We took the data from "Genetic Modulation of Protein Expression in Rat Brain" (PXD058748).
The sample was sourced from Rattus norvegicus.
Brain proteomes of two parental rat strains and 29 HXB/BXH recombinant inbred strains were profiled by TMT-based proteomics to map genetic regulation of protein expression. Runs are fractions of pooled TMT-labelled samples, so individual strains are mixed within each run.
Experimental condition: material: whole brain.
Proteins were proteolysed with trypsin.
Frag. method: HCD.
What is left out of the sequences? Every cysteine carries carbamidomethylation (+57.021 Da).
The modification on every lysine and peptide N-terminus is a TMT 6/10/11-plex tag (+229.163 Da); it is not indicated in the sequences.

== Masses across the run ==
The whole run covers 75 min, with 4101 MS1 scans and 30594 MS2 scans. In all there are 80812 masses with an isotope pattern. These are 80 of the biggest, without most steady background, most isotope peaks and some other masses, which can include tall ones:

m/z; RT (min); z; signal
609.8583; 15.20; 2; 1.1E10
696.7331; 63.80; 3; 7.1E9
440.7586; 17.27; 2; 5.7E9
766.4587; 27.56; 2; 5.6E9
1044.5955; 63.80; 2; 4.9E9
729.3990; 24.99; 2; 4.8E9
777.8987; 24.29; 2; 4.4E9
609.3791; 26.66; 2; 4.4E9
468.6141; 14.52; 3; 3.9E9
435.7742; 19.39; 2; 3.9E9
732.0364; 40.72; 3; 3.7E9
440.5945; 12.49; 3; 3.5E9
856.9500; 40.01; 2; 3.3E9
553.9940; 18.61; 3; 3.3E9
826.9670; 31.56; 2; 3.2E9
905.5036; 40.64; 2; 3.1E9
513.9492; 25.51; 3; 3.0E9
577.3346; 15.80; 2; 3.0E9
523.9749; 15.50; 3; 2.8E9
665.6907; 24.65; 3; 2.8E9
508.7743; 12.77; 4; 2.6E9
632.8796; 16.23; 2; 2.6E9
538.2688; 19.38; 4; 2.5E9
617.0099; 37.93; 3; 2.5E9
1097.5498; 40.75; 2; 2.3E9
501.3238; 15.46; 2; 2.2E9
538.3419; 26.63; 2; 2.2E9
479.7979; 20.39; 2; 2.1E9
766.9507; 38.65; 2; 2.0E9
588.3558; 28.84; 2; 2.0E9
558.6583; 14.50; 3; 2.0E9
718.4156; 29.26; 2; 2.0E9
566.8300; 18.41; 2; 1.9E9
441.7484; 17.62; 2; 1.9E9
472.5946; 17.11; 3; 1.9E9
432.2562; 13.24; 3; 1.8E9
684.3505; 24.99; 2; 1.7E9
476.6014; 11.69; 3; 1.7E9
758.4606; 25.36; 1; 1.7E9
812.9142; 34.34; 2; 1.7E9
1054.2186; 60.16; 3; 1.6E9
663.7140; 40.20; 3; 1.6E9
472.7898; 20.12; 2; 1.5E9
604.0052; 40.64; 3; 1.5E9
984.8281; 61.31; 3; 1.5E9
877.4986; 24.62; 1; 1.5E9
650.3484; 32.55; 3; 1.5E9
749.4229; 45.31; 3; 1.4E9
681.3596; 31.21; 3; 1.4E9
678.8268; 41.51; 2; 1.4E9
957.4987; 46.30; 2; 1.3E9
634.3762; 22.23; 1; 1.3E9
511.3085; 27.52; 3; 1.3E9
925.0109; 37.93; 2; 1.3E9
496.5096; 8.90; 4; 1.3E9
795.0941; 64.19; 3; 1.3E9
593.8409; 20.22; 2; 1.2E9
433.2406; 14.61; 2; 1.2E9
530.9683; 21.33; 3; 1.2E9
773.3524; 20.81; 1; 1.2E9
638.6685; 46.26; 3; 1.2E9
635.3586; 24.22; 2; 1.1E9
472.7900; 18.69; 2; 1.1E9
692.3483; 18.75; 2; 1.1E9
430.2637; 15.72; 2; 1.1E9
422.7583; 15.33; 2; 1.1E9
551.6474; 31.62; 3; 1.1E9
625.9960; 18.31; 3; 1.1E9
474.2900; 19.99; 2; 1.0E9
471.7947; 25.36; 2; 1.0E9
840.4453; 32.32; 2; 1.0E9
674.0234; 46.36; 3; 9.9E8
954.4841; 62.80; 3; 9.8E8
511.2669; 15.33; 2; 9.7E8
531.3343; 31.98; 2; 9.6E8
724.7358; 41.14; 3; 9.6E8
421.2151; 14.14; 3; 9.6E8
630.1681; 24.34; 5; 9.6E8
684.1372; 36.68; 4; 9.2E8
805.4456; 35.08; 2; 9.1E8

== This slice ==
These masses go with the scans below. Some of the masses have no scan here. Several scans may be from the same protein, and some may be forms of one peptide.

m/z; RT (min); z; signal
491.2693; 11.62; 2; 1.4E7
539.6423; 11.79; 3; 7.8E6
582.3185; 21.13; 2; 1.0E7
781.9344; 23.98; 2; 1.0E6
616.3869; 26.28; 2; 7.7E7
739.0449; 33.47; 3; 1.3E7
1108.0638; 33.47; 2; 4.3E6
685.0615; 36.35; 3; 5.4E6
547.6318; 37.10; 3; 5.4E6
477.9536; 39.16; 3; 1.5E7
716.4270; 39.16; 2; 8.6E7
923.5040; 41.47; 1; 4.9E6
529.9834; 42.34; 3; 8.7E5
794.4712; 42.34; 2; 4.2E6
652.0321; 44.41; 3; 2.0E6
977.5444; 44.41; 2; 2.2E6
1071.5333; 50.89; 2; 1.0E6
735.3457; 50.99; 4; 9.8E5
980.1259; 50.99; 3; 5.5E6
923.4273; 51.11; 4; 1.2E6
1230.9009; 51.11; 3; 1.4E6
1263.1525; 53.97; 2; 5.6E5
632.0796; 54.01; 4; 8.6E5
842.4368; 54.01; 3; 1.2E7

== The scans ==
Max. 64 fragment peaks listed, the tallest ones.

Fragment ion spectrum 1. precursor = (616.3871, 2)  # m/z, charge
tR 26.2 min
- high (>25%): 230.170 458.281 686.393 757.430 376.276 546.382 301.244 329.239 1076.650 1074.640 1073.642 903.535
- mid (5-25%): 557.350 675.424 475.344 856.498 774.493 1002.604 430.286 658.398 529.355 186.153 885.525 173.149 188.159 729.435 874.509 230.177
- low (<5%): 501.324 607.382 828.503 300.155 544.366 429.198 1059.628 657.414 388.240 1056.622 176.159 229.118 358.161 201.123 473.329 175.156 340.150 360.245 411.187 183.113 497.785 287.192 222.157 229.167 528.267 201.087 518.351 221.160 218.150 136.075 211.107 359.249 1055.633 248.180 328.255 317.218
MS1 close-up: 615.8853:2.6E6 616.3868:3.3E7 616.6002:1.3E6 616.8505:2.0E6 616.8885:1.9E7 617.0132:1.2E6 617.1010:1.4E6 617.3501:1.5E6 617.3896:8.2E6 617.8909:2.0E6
Top hit: VEVEAVK
Conf.: very strong
Close rivals: nothing close
Protein: SRC kinase signaling inhibitor 1 (Srcin1, Q9QXY2)
Peak annotations: 376.276 y1, 475.344 y2, 546.382 y3, 675.424 y4, 774.493 y5, 903.535 y6, 329.239 b1, 458.281 b2, 557.350 b3, 686.393 b4, 757.430 b5, 856.498 b6, 359.249 y1-NH3, 657.414 y4-H2O, 658.398 y4-NH3, 885.525 y6-H2O, 301.244 a1, 430.286 a2, 529.355 a3, 729.435 a5, 828.503 a6, 607.382 parent-H2O++, 201.087 int(EA), 201.123 int(EV-CO), 211.107 int(EV-H2O), 229.118 int(EV), 300.155 int(VEA), 340.150 int(EVE-H2O), 358.161 int(EVE), 429.198 int(EVEA), 230.170 tag ion

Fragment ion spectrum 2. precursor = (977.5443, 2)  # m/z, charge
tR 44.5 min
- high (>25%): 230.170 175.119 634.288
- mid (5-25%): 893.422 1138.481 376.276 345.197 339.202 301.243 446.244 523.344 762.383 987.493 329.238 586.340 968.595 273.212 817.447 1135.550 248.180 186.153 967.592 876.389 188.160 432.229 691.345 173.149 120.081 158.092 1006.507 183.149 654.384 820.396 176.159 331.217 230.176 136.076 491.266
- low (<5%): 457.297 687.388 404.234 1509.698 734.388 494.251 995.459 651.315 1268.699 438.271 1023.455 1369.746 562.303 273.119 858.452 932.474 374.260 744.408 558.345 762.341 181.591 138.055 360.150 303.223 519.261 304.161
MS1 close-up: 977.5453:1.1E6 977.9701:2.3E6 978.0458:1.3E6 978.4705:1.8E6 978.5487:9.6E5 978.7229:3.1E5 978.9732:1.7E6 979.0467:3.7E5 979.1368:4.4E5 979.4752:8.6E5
Top hit: VQETGNEPLQVLIER
Conf.: very strong
Close rivals: nothing close
Protein: A-kinase anchoring protein 9 (Akap9, A0A0G2K548)
Peak annotations: 175.119 y1, 304.161 y2, 967.592 y8, 329.238 b1, 457.297 b2, 586.340 b3, 687.388 b4, 744.408 b5, 858.452 b6, 987.493 b7, 158.092 y1-NH3, 301.243 a1, 558.345 a3, 273.119 int(TGN), 339.202 int(PLQ), 438.271 int(PLQV), 230.170 tag ion

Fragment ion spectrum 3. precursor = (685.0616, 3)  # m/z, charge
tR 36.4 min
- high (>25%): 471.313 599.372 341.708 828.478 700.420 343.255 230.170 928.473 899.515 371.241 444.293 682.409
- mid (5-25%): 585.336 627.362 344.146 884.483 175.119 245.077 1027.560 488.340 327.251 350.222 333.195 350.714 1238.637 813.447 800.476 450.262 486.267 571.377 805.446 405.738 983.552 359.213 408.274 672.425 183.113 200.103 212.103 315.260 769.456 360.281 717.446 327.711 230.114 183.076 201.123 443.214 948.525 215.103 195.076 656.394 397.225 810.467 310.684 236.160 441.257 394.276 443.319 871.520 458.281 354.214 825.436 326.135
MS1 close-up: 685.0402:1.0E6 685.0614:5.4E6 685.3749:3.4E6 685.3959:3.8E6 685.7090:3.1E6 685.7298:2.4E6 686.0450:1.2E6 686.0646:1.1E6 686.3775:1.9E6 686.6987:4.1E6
Top hit: EVKPPEDLQDLGVR
Conf.: strong
Close rivals: nothing close
Protein: ATP-binding cassette sub-family C member 8 (Abcc8, Q09429)
Peak annotations: 175.119 y1, 444.293 y4, 1238.637 y11, 359.213 b1, 458.281 b2, 408.274 b3++, 627.362 b7++, 805.446 b10++, 230.170 tag ion

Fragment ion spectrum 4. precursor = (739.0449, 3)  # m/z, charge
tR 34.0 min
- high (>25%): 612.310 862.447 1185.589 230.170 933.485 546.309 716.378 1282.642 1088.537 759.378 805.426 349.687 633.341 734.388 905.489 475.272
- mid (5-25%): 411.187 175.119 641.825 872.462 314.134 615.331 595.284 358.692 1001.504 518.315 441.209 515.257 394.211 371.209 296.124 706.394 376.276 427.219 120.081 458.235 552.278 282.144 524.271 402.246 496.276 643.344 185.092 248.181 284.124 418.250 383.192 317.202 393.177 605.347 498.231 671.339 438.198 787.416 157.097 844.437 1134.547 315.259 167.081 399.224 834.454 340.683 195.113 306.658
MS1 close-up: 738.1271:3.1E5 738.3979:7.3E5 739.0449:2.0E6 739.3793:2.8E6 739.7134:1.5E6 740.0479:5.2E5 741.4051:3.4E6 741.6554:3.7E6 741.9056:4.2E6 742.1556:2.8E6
Top hit: STGASTAGAPPSELFPGPGER
Conf.: very strong
Close rivals: nothing close
Protein: SRC kinase signaling inhibitor 1 (Srcin1, Q9QXY2)
Peak annotations: 175.119 y1, 458.235 y4, 515.257 y5, 612.310 y6, 306.658 y6++, 759.378 y7, 872.462 y8, 1001.504 y9, 1088.537 y10, 1185.589 y11, 1282.642 y12, 641.825 y12++, 317.202 b1, 418.250 b2, 475.272 b3, 546.309 b4, 633.341 b5, 734.388 b6, 805.426 b7, 862.447 b8, 933.485 b9, 441.209 y4-NH3, 498.231 y5-NH3, 595.284 y6-NH3, 615.331 b5-H2O, 716.378 b6-H2O, 787.416 b7-H2O, 844.437 b8-H2O, 518.315 a4, 605.347 a5, 706.394 a6, 834.454 a8, 905.489 a9, 157.097 int(PS-CO), 167.081 int(PS-H2O), 185.092 int(PS), 195.113 int(PP), 282.144 int(PPS), 284.124 int(PGE), 296.124 int(PSE-H2O), 314.134 int(PSE), 411.187 int(PPSE), 427.219 int(PSEL), 438.198 int(PGPGE), 524.271 int(PPSEL), 671.339 int(PPSELF), 120.081 Imm-F, 230.170 tag ion

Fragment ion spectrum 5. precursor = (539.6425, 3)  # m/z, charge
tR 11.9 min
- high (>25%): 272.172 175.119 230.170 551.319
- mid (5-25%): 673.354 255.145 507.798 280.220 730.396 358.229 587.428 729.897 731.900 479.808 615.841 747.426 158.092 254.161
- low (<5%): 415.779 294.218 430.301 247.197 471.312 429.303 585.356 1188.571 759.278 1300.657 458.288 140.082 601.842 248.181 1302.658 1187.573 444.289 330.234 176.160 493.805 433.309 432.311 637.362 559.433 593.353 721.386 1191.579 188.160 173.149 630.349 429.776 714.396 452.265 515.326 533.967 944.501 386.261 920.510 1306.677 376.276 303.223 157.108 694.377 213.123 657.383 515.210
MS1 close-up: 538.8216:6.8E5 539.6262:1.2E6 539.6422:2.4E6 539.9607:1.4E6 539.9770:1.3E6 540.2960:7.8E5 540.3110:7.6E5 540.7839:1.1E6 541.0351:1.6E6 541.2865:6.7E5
Top hit: QLNENKQER
Conf.: very strong
Close rivals: nothing close
Protein: Splicing factor U2AF subunit (U2af2, F2Z3T9)
Peak annotations: 175.119 y1, 452.265 y5++, 630.349 y8++, 358.229 b1, 471.312 b2, 585.356 b3, 714.396 b4, 593.353 b6++, 657.383 b7++, 157.108 y1-H2O, 158.092 y1-NH3, 330.234 a1, 533.967 parent-NH3+++, 230.170 tag ion

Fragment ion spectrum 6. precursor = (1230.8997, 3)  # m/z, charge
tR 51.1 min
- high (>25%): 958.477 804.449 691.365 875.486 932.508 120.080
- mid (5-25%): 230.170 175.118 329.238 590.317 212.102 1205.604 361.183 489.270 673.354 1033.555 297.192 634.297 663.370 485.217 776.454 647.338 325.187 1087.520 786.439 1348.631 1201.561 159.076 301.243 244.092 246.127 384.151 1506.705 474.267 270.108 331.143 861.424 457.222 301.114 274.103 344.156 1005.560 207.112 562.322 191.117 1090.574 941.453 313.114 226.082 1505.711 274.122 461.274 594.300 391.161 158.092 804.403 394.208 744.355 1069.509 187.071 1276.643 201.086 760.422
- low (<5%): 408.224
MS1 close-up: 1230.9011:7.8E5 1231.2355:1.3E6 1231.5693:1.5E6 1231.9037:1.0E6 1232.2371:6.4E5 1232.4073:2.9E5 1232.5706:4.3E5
Top hit: VCTTLAGTGDANDASSSFAESAFNEPGGLCIGER
Conf.: very strong
Close rivals: nothing close
Protein: NHL repeat containing 2 (Nhlrc2, A0ABK0M4I3)
Peak annotations: 175.118 y1, 361.183 y3, 474.267 y4, 634.297 y5, 804.403 y7, 861.424 y8, 958.477 y9, 1087.520 y10, 1201.561 y11, 1348.631 y12, 1506.705 y14, 329.238 b1, 489.270 b2, 590.317 b3, 691.365 b4, 804.449 b5, 875.486 b6, 932.508 b7, 1033.555 b8, 1090.574 b9, 1205.604 b10, 1276.643 b11, 1505.711 b13, 158.092 y1-NH3, 344.156 y3-NH3, 941.453 y9-NH3, 1069.509 y10-H2O, 673.354 b4-H2O, 786.439 b5-H2O, 301.243 a1, 461.274 a2, 562.322 a3, 663.370 a4, 776.454 a5, 1005.560 a8, 159.076 int(GT), 187.071 int(DA), 201.086 int(AE), 212.102 int(PGG), 226.082 int(NE-H2O), 244.092 int(NE), 246.127 int(LC-CO), 274.103 int(TGD), 274.122 int(LC), 301.114 int(DAN), 325.187 int(PGGL), 331.143 int(GLC), 391.161 int(FNE), 485.217 int(PGGLC), 120.080 Imm-F, 230.170 tag ion

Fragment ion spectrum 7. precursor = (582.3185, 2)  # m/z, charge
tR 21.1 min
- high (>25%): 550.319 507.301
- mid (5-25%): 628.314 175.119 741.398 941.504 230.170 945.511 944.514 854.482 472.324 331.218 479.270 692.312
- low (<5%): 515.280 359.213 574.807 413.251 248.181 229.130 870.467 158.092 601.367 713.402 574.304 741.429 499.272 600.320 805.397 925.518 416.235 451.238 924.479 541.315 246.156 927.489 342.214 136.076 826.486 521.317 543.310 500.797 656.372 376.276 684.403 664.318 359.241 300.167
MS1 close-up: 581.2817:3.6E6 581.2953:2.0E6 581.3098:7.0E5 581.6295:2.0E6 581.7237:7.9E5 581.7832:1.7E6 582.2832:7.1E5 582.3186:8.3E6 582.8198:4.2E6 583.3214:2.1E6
Top hit: EGM[Oxidation]ELLAR
Conf.: very strong
Close rivals: nothing close
Protein: Rab3 GTPase-activating protein non-catalytic subunit (Rab3gap2, Q5U1Z0)
Peak annotations: 175.119 y1, 246.156 y2, 359.241 y3, 472.324 y4, 601.367 y5, 359.213 b1, 416.235 b2, 692.312 b4, 805.397 b5, 158.092 y1-NH3, 229.130 y2-NH3, 342.214 y3-NH3, 684.403 y6-CH4SO, 741.429 y7-CH4SO, 499.272 b3-CH4SO, 628.314 b4-CH4SO, 741.398 b5-CH4SO, 854.482 b6-CH4SO, 925.518 b7-CH4SO, 331.218 a1, 664.318 a4, 550.319 parent-CH4SO++, 230.170 tag ion

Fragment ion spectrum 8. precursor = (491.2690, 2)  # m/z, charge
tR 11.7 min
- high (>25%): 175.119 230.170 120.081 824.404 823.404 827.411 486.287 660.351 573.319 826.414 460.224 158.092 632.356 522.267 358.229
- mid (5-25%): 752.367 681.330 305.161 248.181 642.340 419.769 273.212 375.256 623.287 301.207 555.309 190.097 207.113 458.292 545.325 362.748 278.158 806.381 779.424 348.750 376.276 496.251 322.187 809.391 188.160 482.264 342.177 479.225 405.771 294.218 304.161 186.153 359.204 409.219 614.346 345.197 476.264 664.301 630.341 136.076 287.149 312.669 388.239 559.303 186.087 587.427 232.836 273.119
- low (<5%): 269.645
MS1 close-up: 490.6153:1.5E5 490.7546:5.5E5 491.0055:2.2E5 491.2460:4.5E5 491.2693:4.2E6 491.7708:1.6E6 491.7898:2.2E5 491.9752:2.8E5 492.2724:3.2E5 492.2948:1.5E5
Top hit: AGQSSFR
Conf.: very strong
Close rivals: nothing close
Protein: Paralemmin A kinase anchor protein (Pakap, A0A8I6A5A3)
Peak annotations: 175.119 y1, 322.187 y2, 409.219 y3, 496.251 y4, 681.330 y6, 301.207 b1, 358.229 b2, 486.287 b3, 573.319 b4, 660.351 b5, 158.092 y1-NH3, 305.161 y2-NH3, 479.225 y4-NH3, 664.301 y6-NH3, 555.309 b4-H2O, 642.340 b5-H2O, 273.212 a1, 458.292 a3, 545.325 a4, 632.356 a5, 482.264 parent-H2O++, 186.087 int(GQ), 273.119 int(GQS), 120.081 Imm-F, 230.170 tag ion

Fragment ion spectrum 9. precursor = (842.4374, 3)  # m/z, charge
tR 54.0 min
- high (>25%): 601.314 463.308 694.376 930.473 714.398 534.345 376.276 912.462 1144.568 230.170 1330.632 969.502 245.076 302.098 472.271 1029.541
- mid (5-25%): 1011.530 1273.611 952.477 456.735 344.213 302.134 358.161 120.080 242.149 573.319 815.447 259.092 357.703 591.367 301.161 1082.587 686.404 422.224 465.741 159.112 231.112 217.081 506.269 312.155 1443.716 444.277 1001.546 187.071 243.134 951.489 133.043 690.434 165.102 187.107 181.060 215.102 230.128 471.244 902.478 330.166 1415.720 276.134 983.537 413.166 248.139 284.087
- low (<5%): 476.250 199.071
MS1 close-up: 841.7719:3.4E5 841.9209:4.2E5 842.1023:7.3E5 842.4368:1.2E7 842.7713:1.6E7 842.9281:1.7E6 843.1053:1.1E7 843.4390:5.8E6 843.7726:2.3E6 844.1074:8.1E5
Top hit: NQELESVDEGLLQFCASK
Conf.: very strong
Close rivals: nothing close
Protein: Rab3 GTPase-activating protein non-catalytic subunit (Rab3gap2, Q5U1Z0)
Peak annotations: 376.276 y1, 463.308 y2, 534.345 y3, 694.376 y4, 969.502 y6, 1082.587 y7, 344.213 b1, 472.271 b2, 601.314 b3, 714.398 b4, 930.473 b6, 1029.541 b7, 1144.568 b8, 1273.611 b9, 1330.632 b10, 1443.716 b11, 951.489 y6-H2O, 952.477 y6-NH3, 476.250 y6-H2O++, 912.462 b6-H2O, 1011.530 b7-H2O, 444.277 a2, 573.319 a3, 686.404 a4, 902.478 a6, 1001.546 a7, 1415.720 a11, 159.112 int(SV-CO), 187.071 int(EG), 187.107 int(SV), 199.071 int(ES-H2O), 215.102 int(VD), 217.081 int(ES), 242.149 int(LQ), 243.134 int(EL), 245.076 int(DE), 248.139 int(QF-CO), 276.134 int(QF), 284.087 int(DEG-H2O), 302.098 int(DEG), 302.134 int(SVD), 312.155 int(LES-H2O), 330.166 int(LES), 120.080 Imm-F, 133.043 Imm-C(cam), 230.170 tag ion

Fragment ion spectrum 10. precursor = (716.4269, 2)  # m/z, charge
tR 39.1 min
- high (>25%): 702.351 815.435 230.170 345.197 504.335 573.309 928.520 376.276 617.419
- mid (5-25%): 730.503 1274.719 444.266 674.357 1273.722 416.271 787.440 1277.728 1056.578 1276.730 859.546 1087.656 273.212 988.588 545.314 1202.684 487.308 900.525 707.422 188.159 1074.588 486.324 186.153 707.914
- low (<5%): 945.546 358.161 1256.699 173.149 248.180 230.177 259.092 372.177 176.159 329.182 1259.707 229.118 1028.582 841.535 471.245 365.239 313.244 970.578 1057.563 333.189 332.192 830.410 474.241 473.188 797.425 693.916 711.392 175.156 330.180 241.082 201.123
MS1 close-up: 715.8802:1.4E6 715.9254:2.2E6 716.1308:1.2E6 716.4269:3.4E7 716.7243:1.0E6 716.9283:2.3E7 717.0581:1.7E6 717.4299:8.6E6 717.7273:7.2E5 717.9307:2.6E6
Top hit: DVEELIQK
Conf.: very strong
Close rivals: nothing close
Protein: Paralemmin A kinase anchor protein (Pakap, A0A8I6A5A3)
Peak annotations: 376.276 y1, 504.335 y2, 617.419 y3, 730.503 y4, 859.546 y5, 988.588 y6, 1087.656 y7, 345.197 b1, 444.266 b2, 573.309 b3, 702.351 b4, 815.435 b5, 928.520 b6, 1056.578 b7, 486.324 y2-H2O, 487.308 y2-NH3, 841.535 y5-H2O, 970.578 y6-H2O, 797.425 b5-H2O, 416.271 a2, 545.314 a3, 674.357 a4, 787.440 a5, 900.525 a6, 1028.582 a7, 707.422 parent-H2O++, 707.914 parent-NH3++, 201.123 int(VE-CO), 229.118 int(VE), 241.082 int(EE-H2O), 259.092 int(EE), 358.161 int(VEE), 372.177 int(EEL), 471.245 int(VEEL), 230.170 tag ion

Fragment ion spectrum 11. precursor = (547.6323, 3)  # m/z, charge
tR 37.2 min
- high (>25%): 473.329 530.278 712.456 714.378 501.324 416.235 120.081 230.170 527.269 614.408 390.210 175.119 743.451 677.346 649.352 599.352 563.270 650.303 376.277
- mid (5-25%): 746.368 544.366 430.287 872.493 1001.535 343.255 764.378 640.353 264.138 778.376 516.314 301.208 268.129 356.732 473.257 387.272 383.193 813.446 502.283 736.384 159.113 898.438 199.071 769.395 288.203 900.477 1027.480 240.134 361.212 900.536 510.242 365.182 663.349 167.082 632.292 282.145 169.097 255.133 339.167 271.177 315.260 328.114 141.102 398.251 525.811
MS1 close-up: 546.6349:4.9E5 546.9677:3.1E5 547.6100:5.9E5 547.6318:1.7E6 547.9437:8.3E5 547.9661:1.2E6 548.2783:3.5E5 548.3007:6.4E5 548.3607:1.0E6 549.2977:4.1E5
Top hit: LSALEEELHSQR
Conf.: very strong
Close rivals: nothing close
Protein: A-kinase anchoring protein 9 (Akap9, A0A0G2K548)
Peak annotations: 175.119 y1, 390.210 y3, 527.269 y4, 264.138 y4++, 640.353 y5, 769.395 y6, 898.438 y7, 1027.480 y8, 343.255 b1, 430.287 b2, 501.324 b3, 614.408 b4, 743.451 b5, 872.493 b6, 1001.535 b7, 510.242 y4-NH3, 255.133 y4-H2O++, 315.260 a1, 473.329 a3, 230.170 tag ion

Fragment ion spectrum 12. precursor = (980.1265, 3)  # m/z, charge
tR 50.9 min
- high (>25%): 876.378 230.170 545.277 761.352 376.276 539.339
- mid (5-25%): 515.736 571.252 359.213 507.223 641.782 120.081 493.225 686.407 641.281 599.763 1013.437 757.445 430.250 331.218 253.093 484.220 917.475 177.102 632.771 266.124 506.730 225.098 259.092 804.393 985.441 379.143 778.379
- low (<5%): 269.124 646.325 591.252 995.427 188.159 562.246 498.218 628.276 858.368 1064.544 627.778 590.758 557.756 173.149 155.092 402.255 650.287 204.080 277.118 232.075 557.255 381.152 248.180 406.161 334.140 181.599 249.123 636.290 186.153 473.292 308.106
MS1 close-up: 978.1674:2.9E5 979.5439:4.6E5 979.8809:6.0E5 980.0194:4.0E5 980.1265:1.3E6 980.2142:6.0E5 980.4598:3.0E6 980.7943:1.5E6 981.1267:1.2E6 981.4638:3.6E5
Top hit: EADTDDHQGTLGFEEFCAFYK
Conf.: very strong
Close rivals: nothing close
Protein: Phosphoinositide phospholipase C (Plch2, A0A8I6GE85)
Peak annotations: 376.276 y1, 539.339 y2, 686.407 y3, 757.445 y4, 917.475 y5, 1064.544 y6, 359.213 b1, 430.250 b2, 545.277 b3, 646.325 b4, 761.352 b5, 876.378 b6, 1013.437 b7, 507.223 b7++, 571.252 b8++, 599.763 b9++, 650.287 b10++, 858.368 b6-H2O, 995.427 b7-H2O, 498.218 b7-H2O++, 562.246 b8-H2O++, 590.758 b9-H2O++, 591.252 b9-NH3++, 641.281 b10-H2O++, 331.218 a1, 402.255 a2, 985.441 a7, 204.080 int(CA-CO), 225.098 int(DH-CO), 232.075 int(CA), 249.123 int(FE-CO), 253.093 int(DH), 259.092 int(EE), 266.124 int(HQ), 277.118 int(FE), 308.106 int(FC), 334.140 int(GFE), 379.143 int(FCA), 381.152 int(DHQ), 406.161 int(FEE), 120.081 Imm-F, 230.170 tag ion, 641.782 b10-H2O++ M+1

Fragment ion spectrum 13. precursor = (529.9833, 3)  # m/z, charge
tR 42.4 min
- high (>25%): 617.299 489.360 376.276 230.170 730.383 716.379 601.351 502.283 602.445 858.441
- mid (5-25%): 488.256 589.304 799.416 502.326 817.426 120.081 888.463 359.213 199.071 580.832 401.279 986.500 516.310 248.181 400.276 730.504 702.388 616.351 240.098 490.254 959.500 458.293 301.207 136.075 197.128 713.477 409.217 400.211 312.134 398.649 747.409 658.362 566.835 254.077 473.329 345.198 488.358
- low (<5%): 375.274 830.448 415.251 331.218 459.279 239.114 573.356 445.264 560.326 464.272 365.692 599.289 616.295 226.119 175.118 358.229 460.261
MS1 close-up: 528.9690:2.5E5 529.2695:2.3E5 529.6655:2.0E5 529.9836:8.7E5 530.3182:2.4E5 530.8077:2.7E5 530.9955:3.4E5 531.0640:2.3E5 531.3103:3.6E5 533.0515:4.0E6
Top hit: EEELQQILK
Conf.: very strong
Close rivals: nothing close
Protein: CDK-activating kinase assembly factor MAT1 (Mnat1, A6HC54)
Peak annotations: 376.276 y1, 489.360 y2, 602.445 y3, 730.504 y4, 359.213 b1, 488.256 b2, 617.299 b3, 730.383 b4, 858.441 b5, 986.500 b6, 713.477 y4-NH3, 599.289 b3-H2O, 331.218 a1, 460.261 a2, 589.304 a3, 702.388 a4, 830.448 a5, 230.170 tag ion

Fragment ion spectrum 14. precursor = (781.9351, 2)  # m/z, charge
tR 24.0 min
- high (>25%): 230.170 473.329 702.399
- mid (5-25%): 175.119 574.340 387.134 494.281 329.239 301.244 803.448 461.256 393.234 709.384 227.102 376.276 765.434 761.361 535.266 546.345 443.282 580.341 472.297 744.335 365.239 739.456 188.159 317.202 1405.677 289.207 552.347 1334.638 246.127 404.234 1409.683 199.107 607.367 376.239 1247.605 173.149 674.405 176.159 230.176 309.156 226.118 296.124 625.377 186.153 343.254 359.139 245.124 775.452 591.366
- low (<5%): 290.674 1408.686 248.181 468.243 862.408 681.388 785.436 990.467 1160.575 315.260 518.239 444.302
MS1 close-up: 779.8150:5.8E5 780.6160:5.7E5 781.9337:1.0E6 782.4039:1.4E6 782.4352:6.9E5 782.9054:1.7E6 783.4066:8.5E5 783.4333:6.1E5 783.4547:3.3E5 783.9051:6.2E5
Top hit: no peptide assigned

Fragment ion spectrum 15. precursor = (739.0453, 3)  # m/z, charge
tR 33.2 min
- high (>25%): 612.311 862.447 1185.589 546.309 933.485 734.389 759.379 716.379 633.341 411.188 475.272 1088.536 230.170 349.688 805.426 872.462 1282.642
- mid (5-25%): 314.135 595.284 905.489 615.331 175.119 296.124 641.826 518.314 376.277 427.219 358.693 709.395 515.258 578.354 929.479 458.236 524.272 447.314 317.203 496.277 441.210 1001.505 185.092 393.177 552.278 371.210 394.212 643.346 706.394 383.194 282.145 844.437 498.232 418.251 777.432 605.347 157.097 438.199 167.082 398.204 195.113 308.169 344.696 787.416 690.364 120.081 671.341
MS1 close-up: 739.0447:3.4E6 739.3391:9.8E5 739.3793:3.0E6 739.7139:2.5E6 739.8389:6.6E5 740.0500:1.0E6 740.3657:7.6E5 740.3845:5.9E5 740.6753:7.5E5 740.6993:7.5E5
The same precursor as scan 4. The peaks in common include that scan's y6, y7, y8, y9, y10, y11, y12 and y12++.
Top hit: STGASTAGAPPSELFPGPGER
Conf.: very strong
Close rivals: nothing close
Protein: SRC kinase signaling inhibitor 1 (Srcin1, Q9QXY2)
Peak annotations: 175.119 y1, 458.236 y4, 515.258 y5, 612.311 y6, 759.379 y7, 872.462 y8, 1001.505 y9, 1088.536 y10, 1185.589 y11, 1282.642 y12, 641.826 y12++, 317.203 b1, 418.251 b2, 475.272 b3, 546.309 b4, 633.341 b5, 734.389 b6, 805.426 b7, 862.447 b8, 933.485 b9, 441.210 y4-NH3, 498.232 y5-NH3, 595.284 y6-NH3, 615.331 b5-H2O, 716.379 b6-H2O, 787.416 b7-H2O, 844.437 b8-H2O, 518.314 a4, 605.347 a5, 706.394 a6, 777.432 a7, 905.489 a9, 157.097 int(PS-CO), 167.082 int(PS-H2O), 185.092 int(PS), 195.113 int(PP), 282.145 int(PPS), 296.124 int(PSE-H2O), 314.135 int(PSE), 411.188 int(PPSE), 427.219 int(PSEL), 438.199 int(PGPGE), 524.272 int(PPSEL), 671.341 int(PPSELF), 120.081 Imm-F, 230.170 tag ion

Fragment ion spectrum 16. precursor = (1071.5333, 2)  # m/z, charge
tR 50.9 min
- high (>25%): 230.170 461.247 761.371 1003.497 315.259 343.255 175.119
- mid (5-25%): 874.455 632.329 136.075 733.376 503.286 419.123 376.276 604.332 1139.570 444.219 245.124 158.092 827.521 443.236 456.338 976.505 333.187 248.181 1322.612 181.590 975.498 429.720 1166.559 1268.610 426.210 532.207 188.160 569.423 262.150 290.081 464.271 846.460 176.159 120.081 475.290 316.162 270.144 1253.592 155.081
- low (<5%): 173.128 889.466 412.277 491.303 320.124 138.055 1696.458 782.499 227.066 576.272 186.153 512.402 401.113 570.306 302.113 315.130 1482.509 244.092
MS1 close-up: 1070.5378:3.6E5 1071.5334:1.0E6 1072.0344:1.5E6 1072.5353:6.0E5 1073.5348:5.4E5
Top hit: LCEELEYSSLLDQASR
Conf.: very strong
Close rivals: nothing close
Protein: Oxysterol-binding protein (Osbpl7, A0ABK0L2K0)
Peak annotations: 175.119 y1, 262.150 y2, 333.187 y3, 461.247 y4, 576.272 y5, 889.466 y8, 976.505 y9, 1139.570 y10, 1268.610 y11, 343.255 b1, 503.286 b2, 632.329 b3, 761.371 b4, 874.455 b5, 1003.497 b6, 1166.559 b7, 1253.592 b8, 158.092 y1-NH3, 245.124 y2-NH3, 316.162 y3-NH3, 443.236 y4-H2O, 444.219 y4-NH3, 1322.612 b9-H2O, 315.259 a1, 475.290 a2, 604.332 a3, 733.376 a4, 846.460 a5, 975.498 a6, 244.092 int(DQ), 290.081 int(CE), 315.130 int(DQA), 401.113 int(CEE-H2O), 419.123 int(CEE), 532.207 int(CEEL), 136.075 Imm-Y, 230.170 tag ion

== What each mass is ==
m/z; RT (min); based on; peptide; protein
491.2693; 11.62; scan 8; AGQSSFR; Pakap
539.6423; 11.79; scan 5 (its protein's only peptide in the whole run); QLNENKQER; U2af2 (rests on one peptide)
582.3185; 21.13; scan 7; EGM[Oxidation]ELLAR; Rab3gap2
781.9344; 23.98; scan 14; not assigned; -
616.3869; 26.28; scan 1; VEVEAVK; Srcin1
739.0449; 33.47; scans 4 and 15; STGASTAGAPPSELFPGPGER; Srcin1
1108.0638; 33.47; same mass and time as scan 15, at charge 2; STGASTAGAPPSELFPGPGER; Srcin1
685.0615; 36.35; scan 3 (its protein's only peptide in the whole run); EVKPPEDLQDLGVR; Abcc8 (rests on one peptide)
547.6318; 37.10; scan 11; LSALEEELHSQR; Akap9
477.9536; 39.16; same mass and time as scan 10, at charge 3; DVEELIQK; Pakap
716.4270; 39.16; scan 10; DVEELIQK; Pakap
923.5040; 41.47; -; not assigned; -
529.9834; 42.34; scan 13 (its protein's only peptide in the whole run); EEELQQILK; Mnat1 (rests on one peptide)
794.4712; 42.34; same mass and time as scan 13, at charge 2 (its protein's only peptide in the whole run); EEELQQILK; Mnat1 (rests on one peptide)
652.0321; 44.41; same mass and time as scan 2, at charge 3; VQETGNEPLQVLIER; Akap9
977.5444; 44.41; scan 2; VQETGNEPLQVLIER; Akap9
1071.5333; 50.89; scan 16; LCEELEYSSLLDQASR; Osbpl7
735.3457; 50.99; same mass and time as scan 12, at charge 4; EADTDDHQGTLGFEEFCAFYK; Plch2
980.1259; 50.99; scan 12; EADTDDHQGTLGFEEFCAFYK; Plch2
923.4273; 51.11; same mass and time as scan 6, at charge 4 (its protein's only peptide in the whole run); VCTTLAGTGDANDASSSFAESAFNEPGGLCIGER; Nhlrc2 (rests on one peptide)
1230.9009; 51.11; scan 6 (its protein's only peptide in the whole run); VCTTLAGTGDANDASSSFAESAFNEPGGLCIGER; Nhlrc2 (rests on one peptide)
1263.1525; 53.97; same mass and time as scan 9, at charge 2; NQELESVDEGLLQFCASK; Rab3gap2
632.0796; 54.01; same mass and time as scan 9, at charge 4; NQELESVDEGLLQFCASK; Rab3gap2
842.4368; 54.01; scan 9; NQELESVDEGLLQFCASK; Rab3gap2

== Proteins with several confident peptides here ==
- Scans 1, 4 and 15: 2 peptides of SRC kinase signaling inhibitor 1 (Srcin1, Q9QXY2). These scans cover residues 563-583 and 827-833 of its 1197 residues.
- Scans 2 and 11: 2 peptides of A-kinase anchoring protein 9 (Akap9, A0A0G2K548). These scans cover residues 867-878 and 1140-1154 of its 3847 residues.
- Scans 7 and 9: 2 peptides of Rab3 GTPase-activating protein non-catalytic subunit (Rab3gap2, Q5U1Z0). These scans cover residues 620-637 and 1318-1325 of its 1386 residues.
- Scans 8 and 10: 2 peptides of Paralemmin A kinase anchor protein (Pakap, A0A8I6A5A3). These scans cover residues 200-214 of its 1299 residues.